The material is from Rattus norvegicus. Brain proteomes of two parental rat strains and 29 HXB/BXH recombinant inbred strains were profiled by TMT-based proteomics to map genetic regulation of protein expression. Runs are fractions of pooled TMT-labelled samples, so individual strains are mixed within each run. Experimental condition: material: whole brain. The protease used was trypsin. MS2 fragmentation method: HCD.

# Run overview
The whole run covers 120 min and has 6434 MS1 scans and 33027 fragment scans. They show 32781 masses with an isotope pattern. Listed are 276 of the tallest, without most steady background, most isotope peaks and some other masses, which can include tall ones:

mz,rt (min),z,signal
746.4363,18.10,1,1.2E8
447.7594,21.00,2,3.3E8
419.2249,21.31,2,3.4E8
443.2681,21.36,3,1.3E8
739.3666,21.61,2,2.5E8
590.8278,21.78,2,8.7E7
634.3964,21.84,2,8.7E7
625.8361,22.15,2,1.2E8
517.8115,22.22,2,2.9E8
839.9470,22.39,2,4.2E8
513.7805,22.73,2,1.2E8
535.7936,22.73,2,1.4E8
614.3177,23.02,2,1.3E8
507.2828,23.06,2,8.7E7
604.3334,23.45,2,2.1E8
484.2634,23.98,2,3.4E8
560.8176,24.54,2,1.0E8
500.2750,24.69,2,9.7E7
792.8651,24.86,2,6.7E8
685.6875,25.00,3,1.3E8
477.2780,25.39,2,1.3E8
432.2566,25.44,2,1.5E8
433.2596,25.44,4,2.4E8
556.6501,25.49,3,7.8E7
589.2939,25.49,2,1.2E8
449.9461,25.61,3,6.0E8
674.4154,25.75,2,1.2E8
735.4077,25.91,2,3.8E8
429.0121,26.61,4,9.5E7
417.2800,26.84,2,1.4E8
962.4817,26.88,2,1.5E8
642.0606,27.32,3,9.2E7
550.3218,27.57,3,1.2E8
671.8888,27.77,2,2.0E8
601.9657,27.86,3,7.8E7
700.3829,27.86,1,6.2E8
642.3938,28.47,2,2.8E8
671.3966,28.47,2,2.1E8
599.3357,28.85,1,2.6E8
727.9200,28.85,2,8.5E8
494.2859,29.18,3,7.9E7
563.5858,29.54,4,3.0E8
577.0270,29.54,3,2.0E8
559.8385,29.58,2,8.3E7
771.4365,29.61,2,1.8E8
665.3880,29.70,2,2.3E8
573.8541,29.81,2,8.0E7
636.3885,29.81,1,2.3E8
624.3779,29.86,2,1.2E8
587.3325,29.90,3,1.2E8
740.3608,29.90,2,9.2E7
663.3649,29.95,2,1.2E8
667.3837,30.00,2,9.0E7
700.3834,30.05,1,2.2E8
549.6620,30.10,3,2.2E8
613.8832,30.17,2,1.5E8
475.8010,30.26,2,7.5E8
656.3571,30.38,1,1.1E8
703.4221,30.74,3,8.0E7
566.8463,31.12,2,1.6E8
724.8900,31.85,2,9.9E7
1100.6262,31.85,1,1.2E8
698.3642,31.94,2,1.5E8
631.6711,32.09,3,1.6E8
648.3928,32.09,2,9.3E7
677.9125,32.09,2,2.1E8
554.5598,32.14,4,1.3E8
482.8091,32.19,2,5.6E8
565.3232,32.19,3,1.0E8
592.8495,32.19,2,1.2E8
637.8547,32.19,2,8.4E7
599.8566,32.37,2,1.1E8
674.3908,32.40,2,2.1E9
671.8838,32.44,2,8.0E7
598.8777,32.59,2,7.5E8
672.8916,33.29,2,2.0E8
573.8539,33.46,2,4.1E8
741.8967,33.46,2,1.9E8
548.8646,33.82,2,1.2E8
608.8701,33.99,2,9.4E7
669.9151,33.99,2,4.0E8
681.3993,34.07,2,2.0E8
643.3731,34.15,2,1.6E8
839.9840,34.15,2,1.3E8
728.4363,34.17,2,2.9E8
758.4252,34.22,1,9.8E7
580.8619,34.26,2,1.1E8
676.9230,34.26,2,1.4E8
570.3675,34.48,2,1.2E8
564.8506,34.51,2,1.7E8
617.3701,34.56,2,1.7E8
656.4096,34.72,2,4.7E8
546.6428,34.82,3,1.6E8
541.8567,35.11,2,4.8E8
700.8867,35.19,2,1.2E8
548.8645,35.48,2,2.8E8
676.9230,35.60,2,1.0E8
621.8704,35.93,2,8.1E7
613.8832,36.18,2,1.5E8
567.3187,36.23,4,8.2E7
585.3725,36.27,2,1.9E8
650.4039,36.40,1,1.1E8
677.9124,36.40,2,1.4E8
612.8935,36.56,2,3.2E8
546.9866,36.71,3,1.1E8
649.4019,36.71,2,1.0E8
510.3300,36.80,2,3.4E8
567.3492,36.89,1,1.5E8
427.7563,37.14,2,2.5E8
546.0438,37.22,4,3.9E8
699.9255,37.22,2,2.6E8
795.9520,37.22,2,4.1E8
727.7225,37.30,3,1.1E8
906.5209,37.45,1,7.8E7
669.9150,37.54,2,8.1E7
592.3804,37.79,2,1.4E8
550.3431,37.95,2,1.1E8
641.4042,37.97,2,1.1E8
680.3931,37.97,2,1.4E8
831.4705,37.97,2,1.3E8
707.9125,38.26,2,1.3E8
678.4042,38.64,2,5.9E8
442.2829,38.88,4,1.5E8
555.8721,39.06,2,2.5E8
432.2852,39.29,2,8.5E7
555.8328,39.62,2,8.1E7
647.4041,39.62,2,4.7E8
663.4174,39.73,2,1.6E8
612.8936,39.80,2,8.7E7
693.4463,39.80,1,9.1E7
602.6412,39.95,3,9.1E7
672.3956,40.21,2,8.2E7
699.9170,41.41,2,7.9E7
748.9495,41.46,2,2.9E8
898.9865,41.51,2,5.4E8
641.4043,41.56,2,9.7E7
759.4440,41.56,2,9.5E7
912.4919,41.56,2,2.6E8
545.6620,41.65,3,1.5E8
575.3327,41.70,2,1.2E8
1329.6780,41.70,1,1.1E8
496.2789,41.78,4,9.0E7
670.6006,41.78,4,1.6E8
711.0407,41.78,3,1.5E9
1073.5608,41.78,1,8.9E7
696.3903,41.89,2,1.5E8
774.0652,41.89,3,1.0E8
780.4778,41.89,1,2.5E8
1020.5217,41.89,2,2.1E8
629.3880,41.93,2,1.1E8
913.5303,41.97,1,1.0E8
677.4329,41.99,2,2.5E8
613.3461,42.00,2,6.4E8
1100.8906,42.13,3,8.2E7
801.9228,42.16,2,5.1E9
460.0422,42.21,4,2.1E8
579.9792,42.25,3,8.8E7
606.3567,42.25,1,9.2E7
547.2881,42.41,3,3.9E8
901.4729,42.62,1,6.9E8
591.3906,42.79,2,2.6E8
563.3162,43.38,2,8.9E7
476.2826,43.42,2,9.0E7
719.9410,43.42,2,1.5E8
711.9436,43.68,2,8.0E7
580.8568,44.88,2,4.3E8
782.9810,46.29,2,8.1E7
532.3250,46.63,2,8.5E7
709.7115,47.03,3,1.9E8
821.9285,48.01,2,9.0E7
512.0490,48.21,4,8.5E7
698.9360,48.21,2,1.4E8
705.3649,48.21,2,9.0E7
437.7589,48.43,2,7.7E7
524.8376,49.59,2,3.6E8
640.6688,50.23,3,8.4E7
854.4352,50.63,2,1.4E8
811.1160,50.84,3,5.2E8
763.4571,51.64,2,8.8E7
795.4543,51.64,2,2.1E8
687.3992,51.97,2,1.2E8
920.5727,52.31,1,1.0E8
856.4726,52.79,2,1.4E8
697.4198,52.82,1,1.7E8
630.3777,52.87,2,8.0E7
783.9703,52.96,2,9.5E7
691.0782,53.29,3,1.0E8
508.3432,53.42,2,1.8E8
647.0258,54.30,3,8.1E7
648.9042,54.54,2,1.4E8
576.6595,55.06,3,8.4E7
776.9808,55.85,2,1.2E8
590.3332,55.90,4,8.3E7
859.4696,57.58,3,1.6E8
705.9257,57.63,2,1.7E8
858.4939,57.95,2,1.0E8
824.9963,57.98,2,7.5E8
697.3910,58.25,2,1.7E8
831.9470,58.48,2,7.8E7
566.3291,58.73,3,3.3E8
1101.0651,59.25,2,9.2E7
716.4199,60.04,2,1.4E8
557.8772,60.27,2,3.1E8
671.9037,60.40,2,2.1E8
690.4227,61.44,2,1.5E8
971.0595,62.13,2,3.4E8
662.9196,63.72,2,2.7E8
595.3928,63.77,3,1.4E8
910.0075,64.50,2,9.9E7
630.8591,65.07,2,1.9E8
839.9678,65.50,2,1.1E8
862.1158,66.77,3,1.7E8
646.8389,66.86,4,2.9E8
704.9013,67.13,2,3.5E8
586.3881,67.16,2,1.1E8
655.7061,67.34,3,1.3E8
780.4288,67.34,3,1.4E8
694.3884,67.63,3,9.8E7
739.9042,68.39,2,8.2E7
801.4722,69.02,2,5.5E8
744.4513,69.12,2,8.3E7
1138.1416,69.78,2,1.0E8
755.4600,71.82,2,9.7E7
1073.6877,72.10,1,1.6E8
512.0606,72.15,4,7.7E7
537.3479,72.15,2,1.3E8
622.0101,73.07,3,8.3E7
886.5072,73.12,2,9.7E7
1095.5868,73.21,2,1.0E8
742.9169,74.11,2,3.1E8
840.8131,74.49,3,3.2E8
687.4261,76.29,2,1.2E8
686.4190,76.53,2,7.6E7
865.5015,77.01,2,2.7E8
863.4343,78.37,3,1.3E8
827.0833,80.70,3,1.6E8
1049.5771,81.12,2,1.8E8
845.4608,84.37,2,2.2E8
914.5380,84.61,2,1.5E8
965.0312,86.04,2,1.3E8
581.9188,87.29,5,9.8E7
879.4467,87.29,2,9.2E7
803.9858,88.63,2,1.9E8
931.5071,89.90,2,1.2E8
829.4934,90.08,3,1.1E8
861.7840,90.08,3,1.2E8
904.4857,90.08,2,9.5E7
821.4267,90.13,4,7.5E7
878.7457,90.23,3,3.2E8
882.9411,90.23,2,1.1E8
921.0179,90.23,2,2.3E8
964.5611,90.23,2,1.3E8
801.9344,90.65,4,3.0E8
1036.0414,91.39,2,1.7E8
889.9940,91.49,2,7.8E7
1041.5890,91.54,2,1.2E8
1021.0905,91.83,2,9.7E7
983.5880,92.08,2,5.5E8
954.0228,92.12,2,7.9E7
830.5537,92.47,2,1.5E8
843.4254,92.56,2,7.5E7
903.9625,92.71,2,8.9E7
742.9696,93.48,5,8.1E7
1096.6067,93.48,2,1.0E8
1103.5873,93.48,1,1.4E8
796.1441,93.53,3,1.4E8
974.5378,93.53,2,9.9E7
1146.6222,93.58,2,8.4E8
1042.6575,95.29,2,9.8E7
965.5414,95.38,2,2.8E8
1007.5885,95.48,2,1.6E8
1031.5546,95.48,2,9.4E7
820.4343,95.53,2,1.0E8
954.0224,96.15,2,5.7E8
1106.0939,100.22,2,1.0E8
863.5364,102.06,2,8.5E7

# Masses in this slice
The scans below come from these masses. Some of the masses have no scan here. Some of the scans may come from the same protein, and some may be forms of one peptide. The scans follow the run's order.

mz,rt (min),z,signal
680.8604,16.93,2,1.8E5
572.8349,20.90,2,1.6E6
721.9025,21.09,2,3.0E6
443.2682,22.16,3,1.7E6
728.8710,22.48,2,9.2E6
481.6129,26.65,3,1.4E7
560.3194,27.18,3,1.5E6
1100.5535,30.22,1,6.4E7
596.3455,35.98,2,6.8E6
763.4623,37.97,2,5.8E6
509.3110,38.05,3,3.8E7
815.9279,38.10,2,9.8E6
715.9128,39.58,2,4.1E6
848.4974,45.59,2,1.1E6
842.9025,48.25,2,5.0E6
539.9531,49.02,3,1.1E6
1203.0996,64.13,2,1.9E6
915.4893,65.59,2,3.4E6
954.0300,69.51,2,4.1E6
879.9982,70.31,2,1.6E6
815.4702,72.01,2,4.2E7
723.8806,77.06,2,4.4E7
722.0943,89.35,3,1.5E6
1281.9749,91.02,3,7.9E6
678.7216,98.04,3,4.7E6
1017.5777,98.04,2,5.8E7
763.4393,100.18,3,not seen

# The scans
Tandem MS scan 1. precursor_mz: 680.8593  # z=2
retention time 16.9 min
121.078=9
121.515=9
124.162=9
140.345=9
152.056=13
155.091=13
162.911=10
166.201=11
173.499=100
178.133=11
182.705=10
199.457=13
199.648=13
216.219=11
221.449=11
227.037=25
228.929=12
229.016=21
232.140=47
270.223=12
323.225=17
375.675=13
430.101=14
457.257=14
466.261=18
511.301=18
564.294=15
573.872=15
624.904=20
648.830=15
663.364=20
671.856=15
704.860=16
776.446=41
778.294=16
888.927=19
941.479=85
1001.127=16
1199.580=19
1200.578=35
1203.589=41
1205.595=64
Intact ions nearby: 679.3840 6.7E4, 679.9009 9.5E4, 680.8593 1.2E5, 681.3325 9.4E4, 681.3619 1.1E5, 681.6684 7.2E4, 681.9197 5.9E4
What each peak is:
ion	m/z
y(9)	941.479
y(2)	232.140
b(5)	776.446
b(4)	663.364
b(3)	564.294
p-H2O²⁺	671.856
b(6)²⁺	457.257
Peptide matches:
* [TMTpro]-DGSVLHSEGR | leaning, 75%
* anything else | doubtful, 25%

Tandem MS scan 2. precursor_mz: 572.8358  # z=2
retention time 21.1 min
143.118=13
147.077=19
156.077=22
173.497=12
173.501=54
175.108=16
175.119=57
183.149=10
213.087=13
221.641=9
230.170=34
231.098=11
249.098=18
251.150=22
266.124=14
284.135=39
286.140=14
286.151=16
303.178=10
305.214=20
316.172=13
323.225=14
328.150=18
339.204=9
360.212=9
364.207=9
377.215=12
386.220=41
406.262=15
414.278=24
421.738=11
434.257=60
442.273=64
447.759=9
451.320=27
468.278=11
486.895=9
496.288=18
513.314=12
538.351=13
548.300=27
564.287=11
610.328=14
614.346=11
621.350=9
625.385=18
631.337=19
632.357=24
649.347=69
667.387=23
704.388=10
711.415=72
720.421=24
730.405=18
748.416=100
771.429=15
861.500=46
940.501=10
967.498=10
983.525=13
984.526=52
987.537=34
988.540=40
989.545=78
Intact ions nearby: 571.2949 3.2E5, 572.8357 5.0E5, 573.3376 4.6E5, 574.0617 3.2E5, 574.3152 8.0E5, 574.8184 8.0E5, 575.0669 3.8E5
What each peak is: no ion series assigned
Peptide matches: no confident match

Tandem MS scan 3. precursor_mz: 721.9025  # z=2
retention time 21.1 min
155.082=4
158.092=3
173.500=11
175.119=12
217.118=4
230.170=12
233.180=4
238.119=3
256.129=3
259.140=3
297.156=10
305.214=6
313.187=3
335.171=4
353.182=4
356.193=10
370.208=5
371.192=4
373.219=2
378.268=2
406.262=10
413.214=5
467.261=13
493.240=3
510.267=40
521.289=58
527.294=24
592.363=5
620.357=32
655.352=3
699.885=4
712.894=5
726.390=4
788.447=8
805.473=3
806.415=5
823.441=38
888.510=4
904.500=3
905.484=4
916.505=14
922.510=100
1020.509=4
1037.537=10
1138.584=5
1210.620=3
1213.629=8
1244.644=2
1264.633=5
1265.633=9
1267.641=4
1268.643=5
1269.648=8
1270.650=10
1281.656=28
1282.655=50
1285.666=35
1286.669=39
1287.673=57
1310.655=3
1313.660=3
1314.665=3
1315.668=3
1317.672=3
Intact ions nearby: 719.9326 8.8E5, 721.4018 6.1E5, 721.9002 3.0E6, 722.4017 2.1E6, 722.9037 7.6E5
What each peak is:
ion	m/z
y(9)	922.510
b(2)	521.289
y(5)-NH3	510.267
y(8)	823.441
b(3)	620.357
y(5)	527.294
b(6)	916.505
y(1)	175.119
y(10)	1037.537
y(3)-NH3	356.193
b(1)	406.262
internal PAQ	297.156
b(5)	788.447
cleaved tag	305.214
a(3)	592.363
y(8)-NH3	806.415
p-H2O²⁺	712.894
y(4)-NH3	413.214
internal PG	155.082
internal PGPT	353.182
a(6)	888.510
y(7)	726.390
y(10)-NH3	1020.509
y(9)-NH3	905.484
y(6)	655.352
internal GPT	256.129
y(1)-NH3	158.092
internal GPT-H2O	238.119
y(9)-H2O	904.500
y(2)-NH3	259.140
y(3)	373.219
a(1)	378.268
Peptide matches:
* [TMTpro]-TDVPAQPGPTR | confident, 99%

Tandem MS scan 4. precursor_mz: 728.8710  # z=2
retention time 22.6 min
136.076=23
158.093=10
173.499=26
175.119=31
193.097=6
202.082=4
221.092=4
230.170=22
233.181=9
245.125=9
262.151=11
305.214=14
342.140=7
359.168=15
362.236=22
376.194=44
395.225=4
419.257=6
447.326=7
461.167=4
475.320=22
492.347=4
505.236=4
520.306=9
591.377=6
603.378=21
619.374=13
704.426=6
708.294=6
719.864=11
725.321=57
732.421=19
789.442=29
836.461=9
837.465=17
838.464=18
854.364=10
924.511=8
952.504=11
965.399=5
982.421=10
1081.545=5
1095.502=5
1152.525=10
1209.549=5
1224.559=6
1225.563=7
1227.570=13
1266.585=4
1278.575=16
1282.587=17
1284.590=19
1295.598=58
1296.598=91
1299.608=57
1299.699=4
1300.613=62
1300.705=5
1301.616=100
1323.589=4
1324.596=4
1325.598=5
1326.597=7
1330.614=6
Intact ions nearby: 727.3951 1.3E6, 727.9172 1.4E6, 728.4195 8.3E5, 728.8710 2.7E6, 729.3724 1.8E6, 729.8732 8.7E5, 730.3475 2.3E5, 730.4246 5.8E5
What each peak is:
ion	m/z
y(6)	725.321
y(3)	376.194
y(1)	175.119
b(5)	789.442
immonium Y	136.076
b(1)	362.236
b(2)	475.320
b(3)	603.378
b(4)	732.421
y(3)-NH3	359.168
cleaved tag	305.214
b(6)	952.504
y(2)	262.151
p-H2O²⁺	719.864
y(1)-NH3	158.093
y(8)	982.421
y(7)	854.364
y(2)-NH3	245.125
a(6)	924.511
a(2)	447.326
y(6)-NH3	708.294
a(4)	704.426
b(7)	1081.545
y(9)	1095.502
y(8)-NH3	965.399
y(4)	505.236
Peptide matches:
* [TMTpro]-GLQEGYENSR | confident, 99%

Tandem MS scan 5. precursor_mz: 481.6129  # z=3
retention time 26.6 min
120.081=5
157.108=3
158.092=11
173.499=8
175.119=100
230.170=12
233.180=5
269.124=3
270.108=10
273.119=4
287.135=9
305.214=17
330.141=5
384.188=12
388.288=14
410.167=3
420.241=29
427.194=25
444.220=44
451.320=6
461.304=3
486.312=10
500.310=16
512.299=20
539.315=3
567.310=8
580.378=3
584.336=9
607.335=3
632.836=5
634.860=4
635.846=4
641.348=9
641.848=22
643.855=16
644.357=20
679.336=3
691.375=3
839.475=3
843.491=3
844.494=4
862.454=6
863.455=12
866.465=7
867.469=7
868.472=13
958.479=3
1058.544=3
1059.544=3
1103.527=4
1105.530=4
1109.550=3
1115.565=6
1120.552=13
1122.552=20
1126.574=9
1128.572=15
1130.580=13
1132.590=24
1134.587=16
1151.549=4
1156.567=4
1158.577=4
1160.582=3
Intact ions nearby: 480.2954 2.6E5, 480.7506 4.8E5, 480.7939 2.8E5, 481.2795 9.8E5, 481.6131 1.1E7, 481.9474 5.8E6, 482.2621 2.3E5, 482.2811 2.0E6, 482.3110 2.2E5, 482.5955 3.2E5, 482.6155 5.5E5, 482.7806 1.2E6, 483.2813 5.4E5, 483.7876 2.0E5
What each peak is:
ion	m/z
y(1)	175.119
y(4)	444.220
b(1)	420.241
y(4)-NH3	427.194
y(6)²⁺	512.299
cleaved tag	305.214
b(3)²⁺	500.310
y(1)-NH3	158.092
internal PGD	270.108
b(2)	567.310
immonium F	120.081
y(3)-NH3	330.141
y(2)-NH3	273.119
b(6)²⁺	634.860
y(1)-H2O	157.108
a(2)	539.315
Peptide matches:
* [TMTpro]-DFK[TMTpro]PGDR | tentative, 40%
* anything else | tentative, 60%

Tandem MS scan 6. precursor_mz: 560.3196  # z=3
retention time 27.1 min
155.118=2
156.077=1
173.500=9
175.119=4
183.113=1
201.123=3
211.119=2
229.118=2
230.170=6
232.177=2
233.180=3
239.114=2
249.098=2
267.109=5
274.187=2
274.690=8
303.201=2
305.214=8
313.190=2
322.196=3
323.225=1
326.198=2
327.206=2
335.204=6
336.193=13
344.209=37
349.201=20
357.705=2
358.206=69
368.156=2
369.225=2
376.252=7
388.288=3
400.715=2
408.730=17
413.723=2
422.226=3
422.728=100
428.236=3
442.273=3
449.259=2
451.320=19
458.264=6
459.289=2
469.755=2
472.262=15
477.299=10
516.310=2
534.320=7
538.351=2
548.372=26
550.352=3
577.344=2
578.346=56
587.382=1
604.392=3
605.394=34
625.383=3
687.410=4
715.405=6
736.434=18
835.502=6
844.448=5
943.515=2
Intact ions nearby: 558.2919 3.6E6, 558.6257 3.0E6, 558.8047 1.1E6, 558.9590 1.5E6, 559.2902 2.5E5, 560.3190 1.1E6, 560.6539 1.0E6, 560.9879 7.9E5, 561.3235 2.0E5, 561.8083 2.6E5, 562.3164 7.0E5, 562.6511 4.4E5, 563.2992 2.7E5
What each peak is:
ion	m/z
b(5)²⁺	422.728
b(4)²⁺	358.206
b(3)	578.346
y(3)	605.394
y(2)	548.372
b(4)-H2O²⁺	349.201
y(1)	451.320
y(4)	736.434
b(6)²⁺	472.262
b(2)	477.299
y(2)²⁺	274.690
cleaved tag	305.214
b(1)	376.252
b(4)	715.405
y(5)	835.502
internal HE	267.109
b(5)	844.448
a(4)	687.410
a(3)	550.352
internal EV-CO	201.123
internal HE-H2O	249.098
y(3)²⁺	303.201
b(5)-H2O²⁺	413.723
b(2)-H2O	459.289
internal TH-CO	211.119
internal EV	229.118
b(6)	943.515
internal TH	239.114
internal THE	368.156
y(3)-H2O	587.382
Peptide matches:
* [TMTpro]-ATTHEVMGPK[TMTpro] | confident, 99%

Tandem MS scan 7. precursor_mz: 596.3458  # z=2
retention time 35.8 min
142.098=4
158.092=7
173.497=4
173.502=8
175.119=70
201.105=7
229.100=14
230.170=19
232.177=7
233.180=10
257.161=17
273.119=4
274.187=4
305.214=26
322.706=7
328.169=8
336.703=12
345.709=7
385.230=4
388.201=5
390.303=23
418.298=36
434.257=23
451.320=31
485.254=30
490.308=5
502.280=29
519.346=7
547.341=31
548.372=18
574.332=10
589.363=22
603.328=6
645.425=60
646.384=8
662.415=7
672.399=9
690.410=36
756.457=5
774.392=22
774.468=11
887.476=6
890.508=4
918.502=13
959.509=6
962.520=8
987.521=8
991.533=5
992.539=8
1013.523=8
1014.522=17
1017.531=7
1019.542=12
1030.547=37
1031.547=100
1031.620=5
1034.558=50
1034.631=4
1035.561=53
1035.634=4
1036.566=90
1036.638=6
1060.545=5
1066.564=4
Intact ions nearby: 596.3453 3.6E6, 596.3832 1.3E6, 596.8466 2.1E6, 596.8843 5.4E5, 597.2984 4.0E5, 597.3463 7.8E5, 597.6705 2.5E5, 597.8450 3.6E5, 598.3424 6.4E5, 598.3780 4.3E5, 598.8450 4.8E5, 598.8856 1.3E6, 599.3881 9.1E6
What each peak is:
ion	m/z
y(1)	175.119
b(1)	418.298
b(4)	690.410
y(4)-NH3	485.254
y(4)	502.280
cleaved tag	305.214
a(1)	390.303
y(7)	774.392
b(3)	589.363
y(2)-NH3	257.161
b(6)	918.502
b(4)-H2O	672.399
internal PMV	328.169
a(4)	662.415
y(1)-NH3	158.092
y(5)	603.328
y(3)-NH3	388.201
y(2)	274.187
a(6)	890.508
internal GNT	273.119
Peptide matches:
* [TMTpro]-IGNTPMVR | confident, 99%

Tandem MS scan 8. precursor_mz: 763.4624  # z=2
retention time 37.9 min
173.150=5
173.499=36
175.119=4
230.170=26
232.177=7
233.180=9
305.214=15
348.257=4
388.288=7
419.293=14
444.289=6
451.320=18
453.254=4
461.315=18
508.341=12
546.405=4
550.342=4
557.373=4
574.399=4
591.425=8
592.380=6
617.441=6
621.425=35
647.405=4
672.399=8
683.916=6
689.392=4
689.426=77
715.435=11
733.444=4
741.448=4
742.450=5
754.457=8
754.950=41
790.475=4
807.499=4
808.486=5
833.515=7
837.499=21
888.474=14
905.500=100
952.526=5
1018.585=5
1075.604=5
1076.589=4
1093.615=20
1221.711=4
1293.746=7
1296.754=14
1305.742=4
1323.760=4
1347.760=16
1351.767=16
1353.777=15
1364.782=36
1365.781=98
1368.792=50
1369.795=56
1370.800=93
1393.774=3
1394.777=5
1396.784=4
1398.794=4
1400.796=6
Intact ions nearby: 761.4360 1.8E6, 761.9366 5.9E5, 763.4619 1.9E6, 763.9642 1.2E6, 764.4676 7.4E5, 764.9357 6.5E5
What each peak is:
ion	m/z
b(5)	905.500
b(3)	689.426
p-NH3²⁺	754.950
y(3)	621.425
y(5)	837.499
y(1)	451.320
b(1)	461.315
cleaved tag	305.214
b(5)-NH3	888.474
y(2)	508.341
p-H2O²⁺	754.457
b(3)-NH3	672.399
y(6)	952.526
b(7)	1075.604
b(6)	1018.585
b(4)	790.475
b(2)	574.399
b(2)-NH3	557.373
a(2)	546.405
b(5)²⁺	453.254
Peptide matches:
* [TMTpro]-RIDTDLGK[TMTpro] | confident, 99%

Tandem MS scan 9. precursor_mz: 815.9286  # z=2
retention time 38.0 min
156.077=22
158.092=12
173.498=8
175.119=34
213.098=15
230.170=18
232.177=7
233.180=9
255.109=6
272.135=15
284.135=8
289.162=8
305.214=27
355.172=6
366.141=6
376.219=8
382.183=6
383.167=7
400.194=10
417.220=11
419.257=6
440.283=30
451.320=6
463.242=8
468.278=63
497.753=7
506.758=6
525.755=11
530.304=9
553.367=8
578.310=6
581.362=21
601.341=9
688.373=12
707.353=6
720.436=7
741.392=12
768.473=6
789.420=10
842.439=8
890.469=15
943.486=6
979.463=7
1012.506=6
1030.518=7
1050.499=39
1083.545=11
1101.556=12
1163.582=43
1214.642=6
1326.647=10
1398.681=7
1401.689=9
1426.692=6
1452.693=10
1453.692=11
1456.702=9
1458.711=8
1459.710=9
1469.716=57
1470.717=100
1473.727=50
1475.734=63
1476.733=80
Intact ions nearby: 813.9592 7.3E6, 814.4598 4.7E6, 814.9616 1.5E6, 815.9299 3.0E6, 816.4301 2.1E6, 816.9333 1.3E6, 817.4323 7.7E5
What each peak is:
ion	m/z
b(1)	468.278
y(10)	1163.582
y(9)	1050.499
y(1)	175.119
a(1)	440.283
cleaved tag	305.214
b(2)	581.362
y(8)	890.469
y(2)-NH3	272.135
y(6)	688.373
b(7)	1101.556
b(3)	741.392
y(1)-NH3	158.092
y(3)	417.220
b(7)-H2O	1083.545
y(9)²⁺	525.755
y(3)-NH3	400.194
y(7)	789.420
y(4)	530.304
y(5)	601.341
y(2)	289.162
b(4)	842.439
a(2)	553.367
b(6)	1030.518
b(5)	943.486
b(6)-H2O	1012.506
b(8)	1214.642
Peptide matches:
* [TMTpro]-YIC[Carbamidomethyl]TTSAIQNR | confident, 99%

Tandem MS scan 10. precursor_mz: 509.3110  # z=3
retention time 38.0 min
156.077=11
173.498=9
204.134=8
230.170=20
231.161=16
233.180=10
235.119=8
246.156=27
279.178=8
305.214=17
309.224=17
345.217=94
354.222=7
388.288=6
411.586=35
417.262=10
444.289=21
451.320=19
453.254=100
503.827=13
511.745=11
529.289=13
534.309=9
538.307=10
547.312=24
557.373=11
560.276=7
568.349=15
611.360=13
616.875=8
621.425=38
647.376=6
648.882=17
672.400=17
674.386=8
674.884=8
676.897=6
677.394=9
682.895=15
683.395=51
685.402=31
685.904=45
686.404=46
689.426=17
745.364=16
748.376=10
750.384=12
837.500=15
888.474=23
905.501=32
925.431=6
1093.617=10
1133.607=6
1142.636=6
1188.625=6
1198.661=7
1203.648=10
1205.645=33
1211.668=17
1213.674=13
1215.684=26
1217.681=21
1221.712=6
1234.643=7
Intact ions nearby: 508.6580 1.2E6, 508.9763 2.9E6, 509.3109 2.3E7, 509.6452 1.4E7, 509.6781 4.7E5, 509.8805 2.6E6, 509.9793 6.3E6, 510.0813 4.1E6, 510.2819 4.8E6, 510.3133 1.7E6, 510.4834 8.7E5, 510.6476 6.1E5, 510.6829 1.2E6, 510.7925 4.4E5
The same neutral mass as scan 8, at another charge and at about the same time. Recurring here: scan 8's b(3), b(5), b(5)²⁺, y(1), y(3) and y(5).
What each peak is:
ion	m/z
b(5)²⁺	453.254
b(3)²⁺	345.217
y(3)	621.425
b(5)	905.501
b(5)-NH3	888.474
y(1)	451.320
b(3)-NH3	672.400
cleaved tag	305.214
b(3)	689.426
b(1)²⁺	231.161
y(5)	837.500
b(2)-NH3	557.373
b(7)²⁺	538.307
Peptide matches:
* [TMTpro]-RIDTDLGK[TMTpro] | fairly confident, 95%

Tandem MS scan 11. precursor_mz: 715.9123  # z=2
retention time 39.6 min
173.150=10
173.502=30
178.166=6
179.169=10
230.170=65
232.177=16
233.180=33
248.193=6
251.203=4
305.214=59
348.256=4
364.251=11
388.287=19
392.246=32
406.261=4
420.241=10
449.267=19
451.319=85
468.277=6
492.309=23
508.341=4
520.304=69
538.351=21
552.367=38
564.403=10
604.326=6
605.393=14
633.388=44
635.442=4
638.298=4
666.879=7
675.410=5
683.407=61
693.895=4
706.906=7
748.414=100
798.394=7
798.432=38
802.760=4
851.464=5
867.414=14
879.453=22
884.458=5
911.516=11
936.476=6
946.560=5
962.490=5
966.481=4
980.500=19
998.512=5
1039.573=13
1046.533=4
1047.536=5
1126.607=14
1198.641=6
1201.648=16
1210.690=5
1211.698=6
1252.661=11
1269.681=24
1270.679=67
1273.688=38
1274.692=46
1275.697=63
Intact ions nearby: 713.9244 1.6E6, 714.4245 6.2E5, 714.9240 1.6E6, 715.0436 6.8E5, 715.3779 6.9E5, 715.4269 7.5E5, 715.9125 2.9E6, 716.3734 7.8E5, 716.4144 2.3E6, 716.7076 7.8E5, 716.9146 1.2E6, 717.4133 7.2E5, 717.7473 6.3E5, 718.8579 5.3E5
What each peak is:
ion	m/z
b(5)	748.414
y(1)	451.319
b(3)	520.304
y(3)	683.407
cleaved tag	305.214
b(4)	633.388
y(4)	798.432
y(2)	552.367
b(1)	392.246
a(3)	492.309
b(6)	879.453
b(7)	980.500
b(2)	449.267
a(4)	605.393
y(7)	1039.573
y(5)	911.516
a(1)	364.251
p-H2O²⁺	706.906
a(6)	851.464
b(7)-H2O	962.490
Peptide matches:
* [TMTpro]-SGAIDMTK[TMTpro] | confident, 99%

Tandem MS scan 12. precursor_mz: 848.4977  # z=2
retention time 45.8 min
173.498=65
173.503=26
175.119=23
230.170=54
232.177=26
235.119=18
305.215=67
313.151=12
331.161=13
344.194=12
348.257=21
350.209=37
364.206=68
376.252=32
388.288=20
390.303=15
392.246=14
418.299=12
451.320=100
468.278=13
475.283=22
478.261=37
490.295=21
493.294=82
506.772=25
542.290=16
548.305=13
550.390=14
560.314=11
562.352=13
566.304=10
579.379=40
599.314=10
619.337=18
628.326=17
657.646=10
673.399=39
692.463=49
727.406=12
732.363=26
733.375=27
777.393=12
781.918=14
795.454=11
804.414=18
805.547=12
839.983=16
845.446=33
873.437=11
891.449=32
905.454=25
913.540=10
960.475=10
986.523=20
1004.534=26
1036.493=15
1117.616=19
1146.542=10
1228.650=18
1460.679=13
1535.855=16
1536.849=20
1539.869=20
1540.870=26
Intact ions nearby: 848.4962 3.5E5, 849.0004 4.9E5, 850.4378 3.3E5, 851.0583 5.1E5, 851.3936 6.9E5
What each peak is:
ion	m/z
y(1)	451.320
cleaved tag	305.215
y(3)	692.463
y(2)	579.379
b(1)	376.252
b(6)	891.449
b(4)	733.375
b(7)	1004.534
a(1)	348.257
b(2)	490.295
b(7)-H2O	986.523
b(8)	1117.616
b(9)-NH3	1228.650
b(5)	804.414
b(3)	619.337
p-NH3²⁺	839.983
y(2)-NH3	562.352
y(4)	805.547
b(6)-H2O	873.437
Peptide matches:
* [TMTpro]-ANENASLLQK[TMTpro] | confident, 99%

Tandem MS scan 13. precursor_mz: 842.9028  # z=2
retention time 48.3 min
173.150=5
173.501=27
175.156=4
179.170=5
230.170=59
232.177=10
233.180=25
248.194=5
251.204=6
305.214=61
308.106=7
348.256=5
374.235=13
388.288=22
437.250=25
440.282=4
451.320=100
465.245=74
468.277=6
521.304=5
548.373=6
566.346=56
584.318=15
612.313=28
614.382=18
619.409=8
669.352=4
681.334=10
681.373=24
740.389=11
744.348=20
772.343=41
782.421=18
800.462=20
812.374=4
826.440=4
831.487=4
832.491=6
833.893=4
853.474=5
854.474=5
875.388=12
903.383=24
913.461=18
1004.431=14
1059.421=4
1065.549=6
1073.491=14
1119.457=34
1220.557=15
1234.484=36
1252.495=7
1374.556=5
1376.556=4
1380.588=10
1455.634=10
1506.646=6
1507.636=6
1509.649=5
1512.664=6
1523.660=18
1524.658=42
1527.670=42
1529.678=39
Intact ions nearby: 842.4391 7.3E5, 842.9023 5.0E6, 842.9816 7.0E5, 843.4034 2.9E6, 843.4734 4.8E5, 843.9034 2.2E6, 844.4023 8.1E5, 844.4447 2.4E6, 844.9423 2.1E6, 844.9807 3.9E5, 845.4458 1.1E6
What each peak is:
ion	m/z
y(1)	451.320
b(1)	465.245
cleaved tag	305.214
y(2)	566.346
b(3)	772.343
b(7)	1234.484
b(6)	1119.457
b(2)	612.313
a(1)	437.250
y(3)	681.373
b(4)	903.383
a(3)	744.348
y(5)	913.461
y(4)	782.421
y(7)	1220.557
a(2)	584.318
y(6)	1073.491
b(5)	1004.431
a(4)	875.388
internal FC[Carbamidomethyl]	308.106
p-H2O²⁺	833.893
Peptide matches:
* [TMTpro]-C[Carbamidomethyl]FC[Carbamidomethyl]MTDDK[TMTpro] | confident, 99%

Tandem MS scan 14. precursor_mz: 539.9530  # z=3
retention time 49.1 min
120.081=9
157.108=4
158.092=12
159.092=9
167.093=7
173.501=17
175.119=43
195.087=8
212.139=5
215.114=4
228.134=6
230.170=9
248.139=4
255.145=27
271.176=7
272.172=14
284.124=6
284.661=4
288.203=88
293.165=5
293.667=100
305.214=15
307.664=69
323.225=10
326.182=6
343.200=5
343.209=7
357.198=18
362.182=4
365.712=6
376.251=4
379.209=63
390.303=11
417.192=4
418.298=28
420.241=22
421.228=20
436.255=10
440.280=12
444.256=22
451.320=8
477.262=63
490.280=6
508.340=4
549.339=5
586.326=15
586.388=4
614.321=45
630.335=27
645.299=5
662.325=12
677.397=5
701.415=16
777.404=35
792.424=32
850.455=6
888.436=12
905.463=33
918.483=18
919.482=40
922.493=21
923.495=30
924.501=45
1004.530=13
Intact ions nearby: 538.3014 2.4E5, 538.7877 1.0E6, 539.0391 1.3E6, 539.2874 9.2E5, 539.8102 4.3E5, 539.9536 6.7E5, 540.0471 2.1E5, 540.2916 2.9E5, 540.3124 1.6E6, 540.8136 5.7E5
What each peak is:
ion	m/z
b(3)²⁺	307.664
b(2)	477.262
b(3)	614.321
y(1)	175.119
y(6)	777.404
y(7)	905.463
y(2)-NH3	255.145
y(5)	630.335
y(4)	444.256
b(1)	420.241
b(5)²⁺	421.228
b(4)²⁺	357.198
a(3)	586.326
cleaved tag	305.214
y(2)	272.172
y(8)	1004.530
y(7)-NH3	888.436
y(1)-NH3	158.092
immonium F	120.081
immonium W	159.092
internal GH	195.087
internal GH-CO	167.093
y(3)	343.209
y(3)-NH3	326.182
internal VQ	228.134
y(1)-H2O	157.108
Peptide matches:
* [TMTpro]-DGHVQFWTAPR | confident, 99%

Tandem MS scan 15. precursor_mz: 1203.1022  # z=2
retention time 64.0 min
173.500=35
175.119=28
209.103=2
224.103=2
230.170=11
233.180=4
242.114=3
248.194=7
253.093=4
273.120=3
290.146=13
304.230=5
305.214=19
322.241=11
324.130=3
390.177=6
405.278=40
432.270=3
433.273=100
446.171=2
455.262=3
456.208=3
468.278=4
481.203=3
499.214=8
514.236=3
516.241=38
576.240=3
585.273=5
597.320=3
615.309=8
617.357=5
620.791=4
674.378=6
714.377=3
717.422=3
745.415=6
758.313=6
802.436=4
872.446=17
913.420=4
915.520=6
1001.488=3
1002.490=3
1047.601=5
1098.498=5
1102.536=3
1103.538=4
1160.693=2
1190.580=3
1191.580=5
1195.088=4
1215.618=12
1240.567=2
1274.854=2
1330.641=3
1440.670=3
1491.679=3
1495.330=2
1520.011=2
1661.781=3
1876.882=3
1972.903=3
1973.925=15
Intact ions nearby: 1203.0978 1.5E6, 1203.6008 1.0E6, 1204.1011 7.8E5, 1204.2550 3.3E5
What each peak is:
ion	m/z
b(1)	433.273
a(1)	405.278
y(4)	516.241
y(1)	175.119
cleaved tag	305.214
y(8)	872.446
y(2)	290.146
y(11)	1215.618
y(5)	615.309
y(4)-NH3	499.214
b(4)	674.378
b(7)	915.520
b(5)	745.415
b(3)	617.357
b(6)	802.436
y(10) M+1	1103.538
y(6)	714.377
y(10)	1102.536
a(5)	717.422
b(9)	1190.580
y(9) M+1	1002.490
y(2)-NH3	273.120
y(12)	1330.641
internal PSG	242.114
y(9)	1001.488
internal GLC[Carbamidomethyl]D	446.171
internal PSG-H2O	224.103
Peptide matches:
* [TMTpro]-QPSGAGLC[Carbamidomethyl]DITEGTVVPEDR | confident, 99%

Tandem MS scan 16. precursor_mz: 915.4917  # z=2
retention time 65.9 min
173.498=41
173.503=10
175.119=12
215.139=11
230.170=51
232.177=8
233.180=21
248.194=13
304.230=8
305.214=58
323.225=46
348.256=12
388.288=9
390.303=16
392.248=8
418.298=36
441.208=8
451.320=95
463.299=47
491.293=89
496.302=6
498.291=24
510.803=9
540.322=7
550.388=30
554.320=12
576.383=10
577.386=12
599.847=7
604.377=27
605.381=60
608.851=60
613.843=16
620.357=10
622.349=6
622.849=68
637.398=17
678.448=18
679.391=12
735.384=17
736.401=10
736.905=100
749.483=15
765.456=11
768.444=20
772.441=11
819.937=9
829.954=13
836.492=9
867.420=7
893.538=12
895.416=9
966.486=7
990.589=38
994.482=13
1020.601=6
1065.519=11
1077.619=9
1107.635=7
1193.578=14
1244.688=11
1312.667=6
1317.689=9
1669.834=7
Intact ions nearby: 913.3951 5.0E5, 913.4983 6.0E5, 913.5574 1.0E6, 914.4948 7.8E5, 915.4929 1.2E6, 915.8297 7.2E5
What each peak is:
ion	m/z
y(1)	451.320
cleaved tag	305.214
b(1)	418.298
y(2)	637.398
b(4)	735.384
a(1)	390.303
b(8)	1193.578
b(6)	994.482
b(7)	1065.519
y(3)	765.456
b(3)	620.357
b(5)	895.416
y(4)	836.492
a(6)	966.486
a(5)	867.420
Peptide matches:
* [TMTpro]-ISDDC[Carbamidomethyl]VAQWK[TMTpro] | confident, 99%

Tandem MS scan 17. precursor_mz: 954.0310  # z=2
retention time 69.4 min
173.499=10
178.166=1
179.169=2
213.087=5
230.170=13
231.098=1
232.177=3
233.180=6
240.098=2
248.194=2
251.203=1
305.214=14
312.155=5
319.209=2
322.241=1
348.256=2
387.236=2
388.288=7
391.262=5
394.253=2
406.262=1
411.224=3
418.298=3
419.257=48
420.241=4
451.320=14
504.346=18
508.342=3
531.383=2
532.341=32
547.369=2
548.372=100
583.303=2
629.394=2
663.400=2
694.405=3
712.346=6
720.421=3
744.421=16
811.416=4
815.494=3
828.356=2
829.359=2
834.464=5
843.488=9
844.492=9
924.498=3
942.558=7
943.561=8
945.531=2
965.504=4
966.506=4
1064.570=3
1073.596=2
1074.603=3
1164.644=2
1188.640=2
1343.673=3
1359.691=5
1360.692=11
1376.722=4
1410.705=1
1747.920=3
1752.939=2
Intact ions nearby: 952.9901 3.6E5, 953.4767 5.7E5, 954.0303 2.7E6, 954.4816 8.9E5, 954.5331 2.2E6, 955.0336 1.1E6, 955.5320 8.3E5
What each peak is:
ion	m/z
y(2)	548.372
b(1)	419.257
b(2)	532.341
a(2)	504.346
b(4)	744.421
y(1)	451.320
cleaved tag	305.214
b(5) M+1	844.492
b(5)	843.488
b(6) M+1	943.561
b(6)	942.558
b(10)	1359.691
internal PD	213.087
a(1)	391.262
y(5)	834.464
internal PDV	312.155
y(6) M+1	966.506
y(6)	965.504
y(4)	720.421
a(5)	815.494
internal PDVV	411.224
y(7)	1064.570
y(3)	663.400
b(7)	1073.596
b(3)	629.394
Peptide matches:
* [TMTpro]-NLPDVVMNGDPK[TMTpro] | confident, 99%

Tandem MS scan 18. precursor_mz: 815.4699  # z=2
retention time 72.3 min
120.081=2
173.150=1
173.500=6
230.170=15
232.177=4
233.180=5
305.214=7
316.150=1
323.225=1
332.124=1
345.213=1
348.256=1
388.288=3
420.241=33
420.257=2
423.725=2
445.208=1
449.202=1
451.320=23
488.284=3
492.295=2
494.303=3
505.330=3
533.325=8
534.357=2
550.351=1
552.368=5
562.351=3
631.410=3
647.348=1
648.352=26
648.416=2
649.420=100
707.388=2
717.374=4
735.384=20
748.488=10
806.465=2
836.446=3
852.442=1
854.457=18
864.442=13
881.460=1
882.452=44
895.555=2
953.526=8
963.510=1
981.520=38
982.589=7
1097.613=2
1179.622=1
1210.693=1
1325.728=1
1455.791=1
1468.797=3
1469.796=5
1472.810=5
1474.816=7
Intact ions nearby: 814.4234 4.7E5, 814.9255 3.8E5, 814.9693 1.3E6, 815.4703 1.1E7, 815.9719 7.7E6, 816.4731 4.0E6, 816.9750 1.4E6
What each peak is:
ion	m/z
y(3)	649.420
b(5)	882.452
b(6)	981.520
b(1)	420.241
b(3)	648.352
y(1)	451.320
b(4)	735.384
a(5)	854.457
b(5)-H2O	864.442
y(4)	748.488
a(6)	953.526
b(2)	533.325
y(6)	982.589
cleaved tag	305.214
y(2)	552.368
b(4)-H2O	717.374
y(3)-H2O	631.410
a(2)	505.330
y(7)	1097.613
a(4)	707.388
y(5)	895.555
p-H2O²⁺	806.465
immonium F	120.081
y(2)-H2O	534.357
b(6)-H2O	963.510
internal DSFV	449.202
b(8)	1179.622
internal IDS	316.150
y(8)	1210.693
Peptide matches:
* [TMTpro]-DIDSFVPTK[TMTpro] | confident, 99%

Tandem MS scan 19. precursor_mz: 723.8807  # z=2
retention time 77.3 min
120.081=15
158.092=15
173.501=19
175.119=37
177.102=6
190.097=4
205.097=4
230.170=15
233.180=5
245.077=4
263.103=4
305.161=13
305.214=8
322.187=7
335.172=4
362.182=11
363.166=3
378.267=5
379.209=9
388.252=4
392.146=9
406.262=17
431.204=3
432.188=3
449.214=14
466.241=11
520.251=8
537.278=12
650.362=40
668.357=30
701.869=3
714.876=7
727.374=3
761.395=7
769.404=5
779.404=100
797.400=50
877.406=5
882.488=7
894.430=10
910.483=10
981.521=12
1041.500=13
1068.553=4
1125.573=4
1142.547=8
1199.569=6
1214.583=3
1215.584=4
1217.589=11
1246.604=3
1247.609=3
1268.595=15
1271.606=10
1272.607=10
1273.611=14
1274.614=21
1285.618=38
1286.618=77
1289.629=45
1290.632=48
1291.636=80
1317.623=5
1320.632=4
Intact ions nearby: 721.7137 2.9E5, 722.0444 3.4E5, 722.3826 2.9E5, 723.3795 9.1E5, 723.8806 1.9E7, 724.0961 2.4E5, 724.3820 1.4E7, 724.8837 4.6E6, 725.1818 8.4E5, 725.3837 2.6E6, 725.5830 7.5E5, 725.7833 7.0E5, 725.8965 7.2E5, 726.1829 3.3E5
What each peak is:
ion	m/z
y(7)	779.404
b(4)	797.400
y(6)	650.362
y(1)	175.119
b(3)	668.357
b(1)	406.262
y(1)-NH3	158.092
immonium F	120.081
y(4)-NH3	449.214
y(2)-NH3	305.161
y(9)	1041.500
y(5)	537.278
b(6)	981.521
y(4)	466.241
y(3)-NH3	362.182
y(8)	894.430
b(5)	910.483
internal FDE	392.146
y(3)	379.209
cleaved tag	305.214
y(5)-NH3	520.251
p-H2O²⁺	714.876
y(7)-H2O	761.395
a(5)	882.488
y(2)	322.187
internal GF-CO	177.102
a(4)	769.404
a(1)	378.267
y(8)-NH3	877.406
internal FD	263.103
b(8)	1125.573
internal DE	245.077
b(7)	1068.553
internal GF	205.097
internal ASGF	363.166
Peptide matches:
* [TMTpro]-TFDEIASGFR | confident, 99%

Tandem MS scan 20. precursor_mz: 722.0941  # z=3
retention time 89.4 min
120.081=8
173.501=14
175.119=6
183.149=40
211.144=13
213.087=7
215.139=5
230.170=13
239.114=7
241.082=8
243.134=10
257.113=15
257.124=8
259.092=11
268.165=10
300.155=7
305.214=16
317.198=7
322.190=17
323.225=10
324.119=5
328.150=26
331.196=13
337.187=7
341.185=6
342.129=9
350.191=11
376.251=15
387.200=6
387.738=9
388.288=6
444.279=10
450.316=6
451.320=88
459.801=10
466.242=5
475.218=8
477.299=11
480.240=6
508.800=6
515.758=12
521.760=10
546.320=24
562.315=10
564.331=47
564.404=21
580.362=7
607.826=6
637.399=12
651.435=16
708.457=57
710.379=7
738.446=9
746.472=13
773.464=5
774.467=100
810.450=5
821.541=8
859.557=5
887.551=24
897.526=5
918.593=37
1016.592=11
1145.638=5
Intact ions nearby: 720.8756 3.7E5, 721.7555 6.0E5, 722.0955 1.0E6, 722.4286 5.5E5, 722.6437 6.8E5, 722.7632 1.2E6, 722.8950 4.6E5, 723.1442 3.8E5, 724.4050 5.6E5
What each peak is:
ion	m/z
b(5)	774.467
y(1)	451.320
y(4)	708.457
b(3)	564.331
internal PL-CO	183.149
y(6)	918.593
internal ETP	328.150
b(6)	887.551
b(3)-H2O	546.320
y(2)	564.404
y(3)	651.435
cleaved tag	305.214
b(1)	376.251
internal PL	211.144
a(5)	746.472
b(2)	477.299
internal EE	259.092
b(7)	1016.592
internal IE	243.134
internal PIG	268.165
y(6)²⁺	459.801
y(5)	821.541
internal EE-H2O	241.082
a(6)	859.557
internal IE-CO	215.139
b(8)	1145.638
Peptide matches:
* [TMTpro]-ATSPLIEETPIGSIK[TMTpro] | confident, 99%

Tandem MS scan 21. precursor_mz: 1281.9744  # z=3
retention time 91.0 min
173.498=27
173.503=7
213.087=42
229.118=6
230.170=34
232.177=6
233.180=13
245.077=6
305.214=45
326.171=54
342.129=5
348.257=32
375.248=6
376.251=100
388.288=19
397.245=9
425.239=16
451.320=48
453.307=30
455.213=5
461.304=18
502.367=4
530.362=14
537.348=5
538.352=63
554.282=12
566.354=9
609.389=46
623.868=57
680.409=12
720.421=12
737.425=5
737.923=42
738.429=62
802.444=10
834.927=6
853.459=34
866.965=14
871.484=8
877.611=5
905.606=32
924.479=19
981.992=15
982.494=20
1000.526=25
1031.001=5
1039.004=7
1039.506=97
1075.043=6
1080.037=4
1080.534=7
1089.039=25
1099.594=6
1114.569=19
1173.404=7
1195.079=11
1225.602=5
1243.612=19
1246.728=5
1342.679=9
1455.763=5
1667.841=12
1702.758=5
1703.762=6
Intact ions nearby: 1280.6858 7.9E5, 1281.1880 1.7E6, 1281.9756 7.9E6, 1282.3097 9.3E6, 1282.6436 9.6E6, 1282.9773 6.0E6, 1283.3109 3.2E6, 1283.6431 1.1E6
What each peak is:
ion	m/z
b(1)	376.251
b(13)²⁺	1039.506
y(2)	538.352
y(4)	738.429
b(6)²⁺	623.868
internal PDL	326.171
y(1)	451.320
y(3)	609.389
cleaved tag	305.214
b(8)²⁺	737.923
internal PD	213.087
y(5)	853.459
a(1)	348.257
b(3)	905.606
b(3)²⁺	453.307
y(6)	1000.526
b(14)²⁺	1089.039
b(12)²⁺ M+1	982.494
y(8)	1243.612
b(11)²⁺	924.479
y(7)	1114.569
internal VPDL	425.239
b(12)²⁺	981.992
internal PK[TMTpro]	530.362
b(10)²⁺	866.965
internal PDLVE	554.282
b(7)²⁺	680.409
y(4)-H2O	720.421
y(12)	1667.841
b(16)²⁺	1195.079
b(9)²⁺	802.444
b(5)²⁺	566.354
y(9)	1342.679
internal PK[TMTpro]PED	871.484
b(14)-NH3²⁺	1080.534
internal ED	245.077
internal DI	229.118
b(6)	1246.728
internal PED	342.129
a(3)	877.611
y(10)	1455.763
y(8)-H2O	1225.602
b(13)-NH3²⁺	1031.001
internal PEDI	455.213
b(14)-H2O²⁺	1080.037
internal PK[TMTpro]-CO	502.367
Peptide matches:
* [TMTpro]-APK[TMTpro]PEDIDEEDDDVPDLVENFDEASK[TMTpro] | confident, 99%

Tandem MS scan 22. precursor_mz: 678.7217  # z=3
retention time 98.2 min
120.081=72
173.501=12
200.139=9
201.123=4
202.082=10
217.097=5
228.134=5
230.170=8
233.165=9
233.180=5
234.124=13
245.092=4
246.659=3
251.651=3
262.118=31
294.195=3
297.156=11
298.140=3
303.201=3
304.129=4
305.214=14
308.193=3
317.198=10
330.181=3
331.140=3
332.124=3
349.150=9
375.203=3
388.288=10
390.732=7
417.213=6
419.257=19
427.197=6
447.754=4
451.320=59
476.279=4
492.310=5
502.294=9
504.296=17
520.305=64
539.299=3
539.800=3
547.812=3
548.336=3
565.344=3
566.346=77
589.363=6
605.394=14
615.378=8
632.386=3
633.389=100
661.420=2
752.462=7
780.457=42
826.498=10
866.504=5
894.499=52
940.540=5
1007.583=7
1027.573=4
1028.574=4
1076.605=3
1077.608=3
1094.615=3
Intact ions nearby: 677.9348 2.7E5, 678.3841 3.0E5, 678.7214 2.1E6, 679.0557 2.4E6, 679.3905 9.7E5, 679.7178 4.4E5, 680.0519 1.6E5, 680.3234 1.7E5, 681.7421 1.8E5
What each peak is:
ion	m/z
b(3)	633.389
y(2)	566.346
immonium F	120.081
b(2)	520.305
y(1)	451.320
b(5)	894.499
b(4)	780.457
internal FN	262.118
b(1)	419.257
cleaved tag	305.214
a(3)	605.394
internal FN-CO	234.124
y(4)	826.498
internal SN	202.082
internal NL-CO	200.139
b(2)-H2O	502.294
internal SNF	349.150
b(3)-H2O	615.378
b(6)	1007.583
a(4)	752.462
y(5)	940.540
a(5)	866.504
internal NL	228.134
a(2)	492.310
y(6) M+1	1028.574
y(6)	1027.573
internal LS	201.123
b(7)	1094.615
y(2)-H2O	548.336
internal LFN	375.203
b(7)-H2O M+1	1077.608
b(7)-H2O	1076.605
internal SNF-H2O	331.140
y(3)-H2O	661.420
Peptide matches:
* [TMTpro]-NTLFNLSNFLDK[TMTpro] | confident, 99%

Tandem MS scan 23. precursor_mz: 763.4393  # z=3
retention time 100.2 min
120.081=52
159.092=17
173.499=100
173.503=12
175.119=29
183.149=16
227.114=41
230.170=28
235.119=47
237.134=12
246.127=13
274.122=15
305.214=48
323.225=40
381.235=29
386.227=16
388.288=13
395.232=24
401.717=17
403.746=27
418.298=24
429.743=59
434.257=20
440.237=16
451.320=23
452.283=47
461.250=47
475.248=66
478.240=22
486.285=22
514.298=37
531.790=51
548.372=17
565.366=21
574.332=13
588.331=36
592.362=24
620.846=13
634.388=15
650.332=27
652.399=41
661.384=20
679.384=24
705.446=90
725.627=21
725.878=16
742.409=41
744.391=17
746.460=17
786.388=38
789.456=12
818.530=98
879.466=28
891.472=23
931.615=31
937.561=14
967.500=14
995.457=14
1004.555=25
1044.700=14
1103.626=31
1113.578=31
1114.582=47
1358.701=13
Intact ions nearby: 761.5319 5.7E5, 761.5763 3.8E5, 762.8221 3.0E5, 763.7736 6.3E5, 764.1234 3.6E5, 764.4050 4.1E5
What each peak is:
ion	m/z
b(5)	818.530
b(4)	705.446
cleaved tag	305.214
y(6)	742.409
y(4)	514.298
y(9)	1113.578
b(6)	931.615
y(1)	175.119
y(7)	879.466
b(3)	592.362
b(1)	418.298
y(7)²⁺	440.237
b(7)	1044.700
Peptide matches:
* [TMTpro]-LSSLIILMPHHVEPLER | confident, 99%
Apparently also in the isolation window: [TMTpro]-EEVASALVHILQSTGK[TMTpro]/3 at m/z 764.11, with y(1) 451.320, b(6) 891.472, y(6) 937.561, b(7) 1004.555, b(8) 1103.626

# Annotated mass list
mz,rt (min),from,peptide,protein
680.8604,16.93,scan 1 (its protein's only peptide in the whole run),[TMTpro]-DGSVLHSEGR (uncertain),"Speg, if the peptide is right (rests on one peptide)"
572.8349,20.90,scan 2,unknown,-
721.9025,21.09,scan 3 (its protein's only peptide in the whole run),[TMTpro]-TDVPAQPGPTR,Trim46 (rests on one peptide)
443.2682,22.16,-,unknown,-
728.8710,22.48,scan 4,[TMTpro]-GLQEGYENSR,Ube2o
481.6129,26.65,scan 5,[TMTpro]-DFK[TMTpro]PGDR (only a guess),"Ube2o, if the peptide is right"
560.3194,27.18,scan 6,[TMTpro]-ATTHEVMGPK[TMTpro],Snap91
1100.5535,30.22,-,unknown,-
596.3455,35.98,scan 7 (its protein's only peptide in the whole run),[TMTpro]-IGNTPMVR,Cbs (rests on one peptide)
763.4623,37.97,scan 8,[TMTpro]-RIDTDLGK[TMTpro],Sdhb
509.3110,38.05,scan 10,[TMTpro]-RIDTDLGK[TMTpro],Sdhb
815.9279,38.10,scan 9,[TMTpro]-YIC[Carbamidomethyl]TTSAIQNR,Acly
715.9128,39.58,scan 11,[TMTpro]-SGAIDMTK[TMTpro],Ank2
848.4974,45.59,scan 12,[TMTpro]-ANENASLLQK[TMTpro],Clip1
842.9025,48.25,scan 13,[TMTpro]-C[Carbamidomethyl]FC[Carbamidomethyl]MTDDK[TMTpro],Ank2
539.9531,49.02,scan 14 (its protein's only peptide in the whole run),[TMTpro]-DGHVQFWTAPR,Wsb2 (rests on one peptide)
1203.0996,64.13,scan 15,[TMTpro]-QPSGAGLC[Carbamidomethyl]DITEGTVVPEDR,Stxbp5
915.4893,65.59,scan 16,[TMTpro]-ISDDC[Carbamidomethyl]VAQWK[TMTpro],Yars1
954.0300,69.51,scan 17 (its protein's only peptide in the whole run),[TMTpro]-NLPDVVMNGDPK[TMTpro],Nfs1 (rests on one peptide)
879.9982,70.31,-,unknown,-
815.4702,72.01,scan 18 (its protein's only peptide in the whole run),[TMTpro]-DIDSFVPTK[TMTpro],Dlat (rests on one peptide)
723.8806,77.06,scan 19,[TMTpro]-TFDEIASGFR,Slc2a1
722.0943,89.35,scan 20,[TMTpro]-ATSPLIEETPIGSIK[TMTpro],Ank2
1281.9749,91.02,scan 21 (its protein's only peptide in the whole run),[TMTpro]-APK[TMTpro]PEDIDEEDDDVPDLVENFDEASK[TMTpro],Btf3l4 (rests on one peptide)
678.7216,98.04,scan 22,[TMTpro]-NTLFNLSNFLDK[TMTpro],Snap91 (or a close relative)
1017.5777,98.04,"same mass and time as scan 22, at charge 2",[TMTpro]-NTLFNLSNFLDK[TMTpro],Snap91 (or a close relative)
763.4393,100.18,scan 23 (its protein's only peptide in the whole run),[TMTpro]-LSSLIILMPHHVEPLER,Serpinh1 (rests on one peptide)

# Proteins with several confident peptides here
- Scans 6 and 22: 2 peptides of Clathrin coat assembly protein AP180 (Snap91, Q05140). These scans cover residues 29-38 and 101-112 of its 915 residues. 1 of the peptides could also come from a close relative.
- Scans 11, 13 and 20: 3 peptides of Ankyrin 2 (Ank2, A0A0G2KAS9). These scans cover residues 1361-1368, 1768-1782 and 3125-3132 of its 4013 residues.